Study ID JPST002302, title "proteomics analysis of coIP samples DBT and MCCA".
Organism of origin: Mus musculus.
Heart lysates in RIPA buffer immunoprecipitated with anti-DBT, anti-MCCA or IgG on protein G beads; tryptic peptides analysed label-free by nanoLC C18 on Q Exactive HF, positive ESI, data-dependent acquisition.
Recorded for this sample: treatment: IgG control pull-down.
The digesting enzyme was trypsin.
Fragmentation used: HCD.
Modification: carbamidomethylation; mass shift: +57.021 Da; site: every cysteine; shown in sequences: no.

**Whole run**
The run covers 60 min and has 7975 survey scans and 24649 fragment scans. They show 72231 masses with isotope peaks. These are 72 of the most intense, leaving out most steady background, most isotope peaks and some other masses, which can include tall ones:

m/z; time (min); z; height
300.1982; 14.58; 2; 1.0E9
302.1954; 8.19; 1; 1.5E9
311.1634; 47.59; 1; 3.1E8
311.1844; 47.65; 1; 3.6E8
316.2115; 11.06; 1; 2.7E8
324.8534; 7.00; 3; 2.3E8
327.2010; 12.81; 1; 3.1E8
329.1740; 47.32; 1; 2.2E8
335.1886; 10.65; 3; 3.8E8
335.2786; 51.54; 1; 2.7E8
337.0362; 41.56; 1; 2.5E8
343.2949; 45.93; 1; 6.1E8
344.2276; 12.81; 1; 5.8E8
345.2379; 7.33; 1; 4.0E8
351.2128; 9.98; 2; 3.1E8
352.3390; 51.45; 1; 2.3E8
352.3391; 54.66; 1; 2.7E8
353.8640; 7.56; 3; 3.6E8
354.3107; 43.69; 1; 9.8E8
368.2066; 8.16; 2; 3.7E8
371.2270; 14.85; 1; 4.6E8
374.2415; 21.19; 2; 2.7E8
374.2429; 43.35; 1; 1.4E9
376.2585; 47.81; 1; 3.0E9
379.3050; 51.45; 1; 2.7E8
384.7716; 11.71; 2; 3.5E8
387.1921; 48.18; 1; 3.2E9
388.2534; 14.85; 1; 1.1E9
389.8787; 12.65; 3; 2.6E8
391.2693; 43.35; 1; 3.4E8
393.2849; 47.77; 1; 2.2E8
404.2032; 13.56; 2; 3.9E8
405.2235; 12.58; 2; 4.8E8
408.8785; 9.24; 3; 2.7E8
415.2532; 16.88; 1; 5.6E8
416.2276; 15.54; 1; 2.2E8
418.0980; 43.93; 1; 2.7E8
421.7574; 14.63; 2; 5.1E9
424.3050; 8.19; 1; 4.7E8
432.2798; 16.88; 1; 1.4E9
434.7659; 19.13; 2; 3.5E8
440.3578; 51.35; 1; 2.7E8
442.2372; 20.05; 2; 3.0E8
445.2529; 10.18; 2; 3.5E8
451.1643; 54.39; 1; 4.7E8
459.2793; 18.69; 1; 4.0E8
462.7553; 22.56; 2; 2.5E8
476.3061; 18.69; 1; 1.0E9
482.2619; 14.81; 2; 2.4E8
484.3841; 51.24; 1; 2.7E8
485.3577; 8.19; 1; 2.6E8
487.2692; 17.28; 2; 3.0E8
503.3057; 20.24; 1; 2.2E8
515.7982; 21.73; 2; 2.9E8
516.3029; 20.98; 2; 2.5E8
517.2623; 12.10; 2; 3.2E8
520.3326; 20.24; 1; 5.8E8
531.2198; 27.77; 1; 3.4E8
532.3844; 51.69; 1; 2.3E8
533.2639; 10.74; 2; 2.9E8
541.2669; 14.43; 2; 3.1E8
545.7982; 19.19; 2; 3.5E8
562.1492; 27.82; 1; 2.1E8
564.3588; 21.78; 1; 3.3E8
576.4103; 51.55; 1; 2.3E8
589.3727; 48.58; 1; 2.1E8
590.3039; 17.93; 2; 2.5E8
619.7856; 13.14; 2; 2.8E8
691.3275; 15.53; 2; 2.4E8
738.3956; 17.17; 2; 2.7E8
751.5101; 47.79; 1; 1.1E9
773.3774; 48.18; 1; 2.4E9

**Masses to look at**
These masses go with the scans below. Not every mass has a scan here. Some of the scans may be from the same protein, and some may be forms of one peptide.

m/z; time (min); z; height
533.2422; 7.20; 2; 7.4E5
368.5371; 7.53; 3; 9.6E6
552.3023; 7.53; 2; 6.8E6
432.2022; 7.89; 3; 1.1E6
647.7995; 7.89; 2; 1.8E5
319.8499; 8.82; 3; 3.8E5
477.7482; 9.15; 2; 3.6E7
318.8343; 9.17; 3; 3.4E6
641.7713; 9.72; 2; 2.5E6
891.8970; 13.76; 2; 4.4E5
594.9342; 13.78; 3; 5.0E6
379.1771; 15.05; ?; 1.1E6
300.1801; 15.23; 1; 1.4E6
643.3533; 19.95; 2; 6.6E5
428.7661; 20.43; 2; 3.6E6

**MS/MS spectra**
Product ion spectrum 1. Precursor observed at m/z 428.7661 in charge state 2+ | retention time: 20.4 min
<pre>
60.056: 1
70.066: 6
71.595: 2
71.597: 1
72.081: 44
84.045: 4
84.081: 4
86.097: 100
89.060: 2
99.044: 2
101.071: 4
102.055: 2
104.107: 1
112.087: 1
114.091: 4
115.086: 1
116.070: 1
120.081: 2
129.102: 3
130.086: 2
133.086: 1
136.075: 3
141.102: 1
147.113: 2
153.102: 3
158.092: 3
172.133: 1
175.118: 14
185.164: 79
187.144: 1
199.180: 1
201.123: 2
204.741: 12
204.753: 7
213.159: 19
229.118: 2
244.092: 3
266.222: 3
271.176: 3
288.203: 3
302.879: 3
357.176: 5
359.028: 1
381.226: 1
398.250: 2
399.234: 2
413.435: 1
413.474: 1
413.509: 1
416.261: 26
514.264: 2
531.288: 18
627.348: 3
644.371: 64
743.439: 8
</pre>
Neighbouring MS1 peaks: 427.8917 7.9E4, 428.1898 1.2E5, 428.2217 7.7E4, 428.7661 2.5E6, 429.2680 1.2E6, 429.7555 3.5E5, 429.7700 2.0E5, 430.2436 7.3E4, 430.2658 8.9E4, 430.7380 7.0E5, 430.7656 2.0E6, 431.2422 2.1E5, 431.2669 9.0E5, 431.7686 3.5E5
Call: LVLDQLR
Posterior probability: 99%
Source protein: Myosin-9 (Myh9, Q8VDD5) (or a close relative)
Fragment matches: 175.118 = y1, 288.203 = y2, 416.261 = y3, 531.288 = y4, 644.371 = y5, 743.439 = y6, 213.159 = b2, 158.092 = y1-NH3, 271.176 = y2-NH3, 398.250 = y3-H2O, 399.234 = y3-NH3, 514.264 = y4-NH3, 627.348 = y5-NH3, 185.164 = a2, 201.123 = internal-LD-CO, 229.118 = internal-LD, 244.092 = internal-DQ, 357.176 = internal-LDQ, 72.081 = imm(V), 84.045 = imm(Q-NH3), 86.097 = imm(L/I), 101.071 = imm(Q), 112.087 = imm(R-NH3)

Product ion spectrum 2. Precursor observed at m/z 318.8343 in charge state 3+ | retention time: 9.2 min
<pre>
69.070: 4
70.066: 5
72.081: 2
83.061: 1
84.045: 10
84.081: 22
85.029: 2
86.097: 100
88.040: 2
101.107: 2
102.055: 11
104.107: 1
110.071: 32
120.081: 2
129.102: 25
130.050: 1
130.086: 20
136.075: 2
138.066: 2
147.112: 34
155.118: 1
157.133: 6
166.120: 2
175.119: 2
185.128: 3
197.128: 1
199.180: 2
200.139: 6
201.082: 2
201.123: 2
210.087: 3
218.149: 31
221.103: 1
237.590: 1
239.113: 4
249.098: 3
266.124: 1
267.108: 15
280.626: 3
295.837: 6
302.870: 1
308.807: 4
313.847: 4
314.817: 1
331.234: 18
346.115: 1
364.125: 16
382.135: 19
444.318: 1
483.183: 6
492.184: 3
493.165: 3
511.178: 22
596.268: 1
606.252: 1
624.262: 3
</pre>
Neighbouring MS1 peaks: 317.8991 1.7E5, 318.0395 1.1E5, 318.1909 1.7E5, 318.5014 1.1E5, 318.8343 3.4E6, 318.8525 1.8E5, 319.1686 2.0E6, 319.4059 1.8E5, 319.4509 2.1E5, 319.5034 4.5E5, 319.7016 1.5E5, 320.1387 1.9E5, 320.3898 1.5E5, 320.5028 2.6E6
Call: HEDELLAK
Posterior probability: 99%
Source protein: Myosin-9 (Myh9, Q8VDD5)
Fragment matches: 147.112 = y1, 218.149 = y2, 331.234 = y3, 166.120 = y3²⁺, 444.318 = y4, 267.108 = b2, 382.135 = b3, 511.178 = b4, 624.262 = b5, 129.102 = y1-H2O, 130.086 = y1-NH3, 200.139 = y2-H2O, 201.123 = y2-NH3, 249.098 = b2-H2O, 364.125 = b3-H2O, 493.165 = b4-H2O, 606.252 = b5-H2O, 239.113 = a2, 483.183 = a4, 596.268 = a5, 157.133 = internal-LA-CO, 185.128 = internal-LA, 84.045 = imm(E-H2O), 84.081 = imm(K-NH3), 86.097 = imm(L/I), 88.040 = imm(D), 101.107 = imm(K), 102.055 = imm(E), 110.071 = imm(H)

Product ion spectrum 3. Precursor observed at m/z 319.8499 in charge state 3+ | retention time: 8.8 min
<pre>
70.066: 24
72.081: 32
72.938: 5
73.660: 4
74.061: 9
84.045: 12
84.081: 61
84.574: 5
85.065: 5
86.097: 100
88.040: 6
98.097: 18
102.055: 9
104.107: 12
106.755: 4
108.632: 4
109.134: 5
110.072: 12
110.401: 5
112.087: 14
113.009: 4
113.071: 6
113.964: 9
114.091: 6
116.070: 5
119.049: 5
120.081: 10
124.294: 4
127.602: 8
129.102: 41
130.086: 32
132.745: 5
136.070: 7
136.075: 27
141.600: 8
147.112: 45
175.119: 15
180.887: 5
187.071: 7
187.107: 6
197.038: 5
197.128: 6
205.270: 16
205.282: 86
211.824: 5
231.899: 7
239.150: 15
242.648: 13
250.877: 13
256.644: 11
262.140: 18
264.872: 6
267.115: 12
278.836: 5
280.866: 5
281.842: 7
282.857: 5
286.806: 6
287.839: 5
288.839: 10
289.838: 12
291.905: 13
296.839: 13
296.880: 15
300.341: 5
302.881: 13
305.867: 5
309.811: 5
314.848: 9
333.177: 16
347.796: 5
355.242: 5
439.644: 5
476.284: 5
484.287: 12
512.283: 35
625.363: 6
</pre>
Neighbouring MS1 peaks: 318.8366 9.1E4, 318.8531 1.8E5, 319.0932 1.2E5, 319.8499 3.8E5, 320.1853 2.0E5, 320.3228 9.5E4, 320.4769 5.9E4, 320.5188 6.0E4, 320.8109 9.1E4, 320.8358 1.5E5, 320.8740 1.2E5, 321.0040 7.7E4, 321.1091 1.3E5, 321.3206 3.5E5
Call: (+26.02)-VRTELADK
Posterior probability: 60%
Source protein: Myosin-9 (Myh9, Q8VDD5) (or a close relative), if the peptide is right
Fragment matches: 147.112 = y1, 74.061 = y1²⁺, 262.140 = y2, 333.177 = y3, 141.600 = b2²⁺, 512.283 = b4, 256.644 = b4²⁺, 625.363 = b5, 129.102 = y1-H2O, 130.086 = y1-NH3, 98.097 = a1, 355.242 = a3, 484.287 = a4, 72.081 = imm(V), 84.045 = imm(E-H2O), 84.081 = imm(K-NH3), 86.097 = imm(L/I), 88.040 = imm(D), 102.055 = imm(E), 112.087 = imm(R-NH3)

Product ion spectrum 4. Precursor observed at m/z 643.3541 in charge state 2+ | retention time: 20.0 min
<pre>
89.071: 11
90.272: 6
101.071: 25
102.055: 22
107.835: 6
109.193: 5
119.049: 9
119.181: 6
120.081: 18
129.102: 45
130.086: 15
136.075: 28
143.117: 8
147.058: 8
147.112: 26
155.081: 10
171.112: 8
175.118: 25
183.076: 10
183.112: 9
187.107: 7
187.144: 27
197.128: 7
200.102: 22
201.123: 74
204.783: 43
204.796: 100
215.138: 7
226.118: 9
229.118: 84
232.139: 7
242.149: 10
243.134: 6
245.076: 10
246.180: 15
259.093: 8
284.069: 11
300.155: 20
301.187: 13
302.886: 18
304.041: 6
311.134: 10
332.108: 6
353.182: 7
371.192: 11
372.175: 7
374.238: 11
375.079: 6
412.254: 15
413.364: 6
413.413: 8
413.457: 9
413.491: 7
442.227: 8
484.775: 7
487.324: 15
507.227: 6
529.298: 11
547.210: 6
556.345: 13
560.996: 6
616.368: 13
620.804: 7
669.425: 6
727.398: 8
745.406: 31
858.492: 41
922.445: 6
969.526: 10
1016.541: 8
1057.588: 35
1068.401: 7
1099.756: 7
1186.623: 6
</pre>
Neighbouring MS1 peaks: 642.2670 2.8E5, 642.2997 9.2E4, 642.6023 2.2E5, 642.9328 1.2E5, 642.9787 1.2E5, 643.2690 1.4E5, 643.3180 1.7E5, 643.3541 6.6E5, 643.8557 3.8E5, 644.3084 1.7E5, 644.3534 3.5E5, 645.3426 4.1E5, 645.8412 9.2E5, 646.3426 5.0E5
Call: VEAQLQ(+0.98)ELQVK
Posterior probability: 99%
Source protein: Myosin-9 (Myh9, Q8VDD5)
Fragment matches: 147.112 = y1, 246.180 = y2, 374.238 = y3, 487.324 = y4, 616.368 = y5, 745.406 = y6, 858.492 = y7, 1057.588 = y9, 529.298 = y9²⁺, 1186.623 = y10, 229.118 = b2, 300.155 = b3, 129.102 = y1-H2O, 130.086 = y1-NH3, 727.398 = y6-H2O, 969.526 = y8-NH3, 484.775 = y8-H2O²⁺, 201.123 = a2, 371.192 = internal-QLQ(+0.98), 372.175 = internal-LQ(+0.98)E, 442.227 = internal-EAQL, 101.071 = imm(Q), 102.055 = imm(E)

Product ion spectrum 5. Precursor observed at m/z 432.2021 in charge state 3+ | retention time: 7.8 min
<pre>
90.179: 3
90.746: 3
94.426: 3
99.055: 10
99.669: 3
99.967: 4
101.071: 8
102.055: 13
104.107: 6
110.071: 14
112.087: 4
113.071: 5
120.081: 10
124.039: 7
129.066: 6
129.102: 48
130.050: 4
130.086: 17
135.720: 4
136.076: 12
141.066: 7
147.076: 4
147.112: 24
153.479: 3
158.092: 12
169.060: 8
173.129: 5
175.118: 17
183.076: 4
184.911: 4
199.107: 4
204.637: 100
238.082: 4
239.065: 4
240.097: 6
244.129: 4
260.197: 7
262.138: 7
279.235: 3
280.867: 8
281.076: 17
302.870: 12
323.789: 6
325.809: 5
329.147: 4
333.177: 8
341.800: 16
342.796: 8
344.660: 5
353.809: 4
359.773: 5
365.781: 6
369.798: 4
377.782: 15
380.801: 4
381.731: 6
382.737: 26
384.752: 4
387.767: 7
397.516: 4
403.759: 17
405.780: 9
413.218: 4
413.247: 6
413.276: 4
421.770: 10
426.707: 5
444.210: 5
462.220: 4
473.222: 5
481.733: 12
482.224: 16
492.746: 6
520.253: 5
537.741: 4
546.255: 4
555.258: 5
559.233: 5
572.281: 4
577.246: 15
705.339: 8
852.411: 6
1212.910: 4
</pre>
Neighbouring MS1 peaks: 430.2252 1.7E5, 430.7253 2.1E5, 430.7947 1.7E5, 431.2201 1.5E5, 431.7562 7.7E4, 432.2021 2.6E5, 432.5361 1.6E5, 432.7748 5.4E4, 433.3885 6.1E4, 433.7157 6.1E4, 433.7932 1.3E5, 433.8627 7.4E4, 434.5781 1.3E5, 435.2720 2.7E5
Call: NAEQFKDQ(+0.98)ADK
Posterior probability: 99%
Source protein: Myosin-9 (Myh9, Q8VDD5)
Fragment matches: 147.112 = y1, 262.138 = y2, 333.177 = y3, 462.220 = y4, 577.246 = y5, 705.339 = y6, 852.411 = y7, 426.707 = y7²⁺, 555.258 = y9²⁺, 129.102 = y1-H2O, 130.086 = y1-NH3, 244.129 = y2-H2O, 444.210 = y4-H2O, 559.233 = y5-H2O, 344.660 = y6-NH3²⁺, 481.733 = y8-H2O²⁺, 482.224 = y8-NH3²⁺, 546.255 = y9-H2O²⁺, 169.060 = b2-NH3, 158.092 = a2, 329.147 = internal-AEQ, 101.071 = imm(Q), 102.055 = imm(E), 120.081 = imm(F)

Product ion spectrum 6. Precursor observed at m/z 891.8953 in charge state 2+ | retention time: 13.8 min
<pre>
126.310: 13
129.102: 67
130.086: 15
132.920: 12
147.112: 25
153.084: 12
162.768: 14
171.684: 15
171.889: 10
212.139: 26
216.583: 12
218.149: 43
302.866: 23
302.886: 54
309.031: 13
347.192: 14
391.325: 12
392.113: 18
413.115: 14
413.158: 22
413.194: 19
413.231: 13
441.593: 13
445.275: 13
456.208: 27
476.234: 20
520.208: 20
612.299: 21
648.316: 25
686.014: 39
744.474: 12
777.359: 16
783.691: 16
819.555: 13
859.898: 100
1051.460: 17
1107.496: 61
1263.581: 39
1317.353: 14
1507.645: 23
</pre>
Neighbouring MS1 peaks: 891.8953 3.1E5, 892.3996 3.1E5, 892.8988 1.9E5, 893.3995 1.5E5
Call: KM(+15.99)EDGVGCLETAEEAK
Posterior probability: 99%
Source protein: Myosin-9 (Myh9, Q8VDD5)
Fragment matches: 147.112 = y1, 218.149 = y2, 347.192 = y3, 476.234 = y4, 648.316 = y6, 777.359 = y7, 1107.496 = y10, 1263.581 = y12, 1507.645 = y14, 520.208 = b4, 129.102 = y1-H2O, 130.086 = y1-NH3, 212.139 = b2-CH4SO, 456.208 = b4-CH4SO, 612.299 = b6-CH4SO, 859.898 = prec-CH4SO²⁺, 392.113 = internal-M(+15.99)ED

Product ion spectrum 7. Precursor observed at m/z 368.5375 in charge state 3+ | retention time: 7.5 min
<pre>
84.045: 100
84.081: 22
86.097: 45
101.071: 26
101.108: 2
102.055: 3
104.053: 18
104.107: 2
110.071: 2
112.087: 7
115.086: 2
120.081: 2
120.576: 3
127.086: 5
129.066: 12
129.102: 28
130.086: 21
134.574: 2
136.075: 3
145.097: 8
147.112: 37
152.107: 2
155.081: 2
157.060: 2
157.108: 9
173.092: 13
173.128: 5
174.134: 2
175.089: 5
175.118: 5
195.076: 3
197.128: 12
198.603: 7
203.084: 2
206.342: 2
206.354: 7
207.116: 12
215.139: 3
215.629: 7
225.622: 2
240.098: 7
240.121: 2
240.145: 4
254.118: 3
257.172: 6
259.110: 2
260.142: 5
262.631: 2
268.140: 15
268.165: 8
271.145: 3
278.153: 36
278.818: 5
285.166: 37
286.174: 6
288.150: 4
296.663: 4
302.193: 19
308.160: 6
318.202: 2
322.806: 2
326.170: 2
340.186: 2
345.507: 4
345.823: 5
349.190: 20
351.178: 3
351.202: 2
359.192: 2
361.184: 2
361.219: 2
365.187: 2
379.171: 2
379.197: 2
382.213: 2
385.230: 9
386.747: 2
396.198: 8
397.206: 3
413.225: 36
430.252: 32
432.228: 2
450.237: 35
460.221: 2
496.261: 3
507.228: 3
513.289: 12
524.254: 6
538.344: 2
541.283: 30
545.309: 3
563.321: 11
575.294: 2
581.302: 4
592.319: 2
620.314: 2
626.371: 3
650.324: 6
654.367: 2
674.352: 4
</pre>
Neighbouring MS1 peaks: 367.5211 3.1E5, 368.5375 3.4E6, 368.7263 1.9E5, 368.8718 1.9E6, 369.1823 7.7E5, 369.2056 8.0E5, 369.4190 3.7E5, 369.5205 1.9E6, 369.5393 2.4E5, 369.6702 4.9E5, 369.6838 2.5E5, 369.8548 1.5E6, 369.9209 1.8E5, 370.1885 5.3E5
Call: RQQQLTAMK
Posterior probability: 99%
Source protein: Myosin-9 (Myh9, Q8VDD5) (or a close relative)
Fragment matches: 147.112 = y1, 278.153 = y2, 349.190 = y3, 450.237 = y4, 225.622 = y4²⁺, 563.321 = y5, 285.166 = b2, 413.225 = b3, 207.116 = b3²⁺, 541.283 = b4, 271.145 = b4²⁺, 654.367 = b5, 129.102 = y1-H2O, 130.086 = y1-NH3, 260.142 = y2-H2O, 432.228 = y4-H2O, 545.309 = y5-H2O, 674.352 = y6-NH3, 268.140 = b2-NH3, 134.574 = b2-NH3²⁺, 396.198 = b3-NH3, 198.603 = b3-NH3²⁺, 524.254 = b4-NH3, 262.631 = b4-NH3²⁺, 257.172 = a2, 385.230 = a3, 513.289 = a4, 626.371 = a5, 145.097 = internal-TA-CO, 155.081 = internal-TA-H2O, 173.092 = internal-TA, 175.089 = internal-AM-CO, 197.128 = internal-LT-H2O, 203.084 = internal-AM, 215.139 = internal-LT, 268.165 = internal-LTA-H2O, 286.174 = internal-LTA, 84.045 = imm(Q-NH3), 84.081 = imm(K-NH3), 86.097 = imm(L/I), 101.071 = imm(Q), 101.108 = imm(K), 104.053 = imm(M), 112.087 = imm(R-NH3)

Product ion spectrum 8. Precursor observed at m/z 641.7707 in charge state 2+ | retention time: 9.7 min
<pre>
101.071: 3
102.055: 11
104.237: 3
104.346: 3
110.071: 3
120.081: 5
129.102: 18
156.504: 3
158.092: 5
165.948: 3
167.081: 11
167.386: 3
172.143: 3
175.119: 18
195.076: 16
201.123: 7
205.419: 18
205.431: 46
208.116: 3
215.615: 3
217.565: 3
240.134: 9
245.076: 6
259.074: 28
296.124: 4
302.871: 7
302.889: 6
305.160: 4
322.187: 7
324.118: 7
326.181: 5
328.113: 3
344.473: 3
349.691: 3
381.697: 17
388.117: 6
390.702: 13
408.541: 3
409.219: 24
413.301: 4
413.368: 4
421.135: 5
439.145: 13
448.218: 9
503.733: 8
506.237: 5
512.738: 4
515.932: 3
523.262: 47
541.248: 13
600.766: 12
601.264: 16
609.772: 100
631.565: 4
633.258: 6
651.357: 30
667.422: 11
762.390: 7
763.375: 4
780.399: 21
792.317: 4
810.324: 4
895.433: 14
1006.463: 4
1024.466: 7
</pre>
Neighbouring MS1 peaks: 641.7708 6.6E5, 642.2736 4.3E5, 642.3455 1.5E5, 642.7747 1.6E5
Call: (-17.03)-QM(+15.99)EDEKNSFR
Posterior probability: 99%
Source protein: Myosin-9 (Myh9, Q8VDD5)
Fragment matches: 175.119 = y1, 322.187 = y2, 409.219 = y3, 523.262 = y4, 651.357 = y5, 326.181 = y5²⁺, 780.399 = y6, 390.702 = y6²⁺, 895.433 = y7, 448.218 = y7²⁺, 1024.466 = y8, 512.738 = y8²⁺, 259.074 = b2, 388.117 = b3, 158.092 = y1-NH3, 305.160 = y2-NH3, 506.237 = y4-NH3, 762.390 = y6-H2O, 763.375 = y6-NH3, 381.697 = y6-H2O²⁺, 1006.463 = y8-H2O, 503.733 = y8-H2O²⁺, 195.076 = b2-CH4SO, 324.118 = b3-CH4SO, 439.145 = b4-CH4SO, 810.324 = b7-CH4SO, 609.772 = prec-CH4SO²⁺, 633.258 = prec-NH3²⁺, 245.076 = internal-ED, 101.071 = imm(Q), 102.055 = imm(E), 120.081 = imm(F)

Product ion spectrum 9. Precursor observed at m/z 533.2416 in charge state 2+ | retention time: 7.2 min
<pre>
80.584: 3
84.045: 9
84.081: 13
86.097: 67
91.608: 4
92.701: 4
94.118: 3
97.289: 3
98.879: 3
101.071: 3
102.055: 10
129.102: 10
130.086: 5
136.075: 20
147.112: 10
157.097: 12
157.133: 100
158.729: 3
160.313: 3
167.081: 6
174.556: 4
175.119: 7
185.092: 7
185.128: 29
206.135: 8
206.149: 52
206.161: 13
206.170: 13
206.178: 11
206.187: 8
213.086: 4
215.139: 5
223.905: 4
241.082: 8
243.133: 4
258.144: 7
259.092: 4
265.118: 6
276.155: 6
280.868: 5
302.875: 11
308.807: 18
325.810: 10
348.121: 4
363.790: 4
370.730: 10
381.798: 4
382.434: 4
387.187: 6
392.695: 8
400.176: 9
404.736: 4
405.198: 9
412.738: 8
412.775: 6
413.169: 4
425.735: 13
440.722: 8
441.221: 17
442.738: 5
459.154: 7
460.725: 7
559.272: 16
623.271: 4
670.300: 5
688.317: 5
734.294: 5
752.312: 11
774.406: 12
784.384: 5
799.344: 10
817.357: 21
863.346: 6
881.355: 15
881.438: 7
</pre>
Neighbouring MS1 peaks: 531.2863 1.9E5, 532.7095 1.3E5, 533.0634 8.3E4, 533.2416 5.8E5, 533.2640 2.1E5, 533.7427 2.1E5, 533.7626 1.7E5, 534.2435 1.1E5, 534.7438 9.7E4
Call: ALEEAM(+15.99)EQ(+0.98)K
Posterior probability: 99%
Source protein: Myosin-9 (Myh9, Q8VDD5)
Fragment matches: 147.112 = y1, 276.155 = y2, 405.198 = y3, 623.271 = y5, 752.312 = y6, 881.355 = y7, 185.128 = b2, 129.102 = y1-H2O, 130.086 = y1-NH3, 258.144 = y2-H2O, 387.187 = y3-H2O, 559.272 = y5-CH4SO, 688.317 = y6-CH4SO, 734.294 = y6-H2O, 817.357 = y7-CH4SO, 863.346 = y7-H2O, 157.133 = a2, 348.121 = internal-EAM(+15.99), 84.045 = imm(E-H2O), 84.081 = imm(K-NH3), 86.097 = imm(L/I), 102.055 = imm(E)

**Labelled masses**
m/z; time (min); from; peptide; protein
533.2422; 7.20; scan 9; ALEEAM(+15.99)EQ(+0.98)K; Myh9
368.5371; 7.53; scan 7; RQQQLTAMK; Myh9 (or a close relative)
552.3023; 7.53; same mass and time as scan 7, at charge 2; RQQQLTAMK; Myh9 (or a close relative)
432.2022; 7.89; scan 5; NAEQFKDQ(+0.98)ADK; Myh9
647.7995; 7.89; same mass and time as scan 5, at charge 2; NAEQFKDQ(+0.98)ADK; Myh9
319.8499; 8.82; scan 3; (+26.02)-VRTELADK (uncertain); Myh9 (or a close relative), if the peptide is right
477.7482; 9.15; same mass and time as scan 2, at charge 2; HEDELLAK; Myh9
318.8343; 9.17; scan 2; HEDELLAK; Myh9
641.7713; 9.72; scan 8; (-17.03)-QM(+15.99)EDEKNSFR; Myh9
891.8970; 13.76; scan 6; KM(+15.99)EDGVGCLETAEEAK; Myh9
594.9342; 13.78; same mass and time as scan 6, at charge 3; KM(+15.99)EDGVGCLETAEEAK; Myh9
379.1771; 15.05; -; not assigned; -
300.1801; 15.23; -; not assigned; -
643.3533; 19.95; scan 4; VEAQLQ(+0.98)ELQVK; Myh9
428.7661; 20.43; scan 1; LVLDQLR; Myh9 (or a close relative)

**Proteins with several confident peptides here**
- Scans 1, 2, 4, 5, 6, 7, 8 and 9: 8 peptides of Myosin-9 (Myh9, Q8VDD5). These scans cover residues 687-693, 802-810, 843-850, 1250-1260, 1333-1342, 1372-1387, 1484-1492 and 1857-1867 of its 1960 residues. 2 of the peptides could also come from a close relative. Scan 3 may belong here too.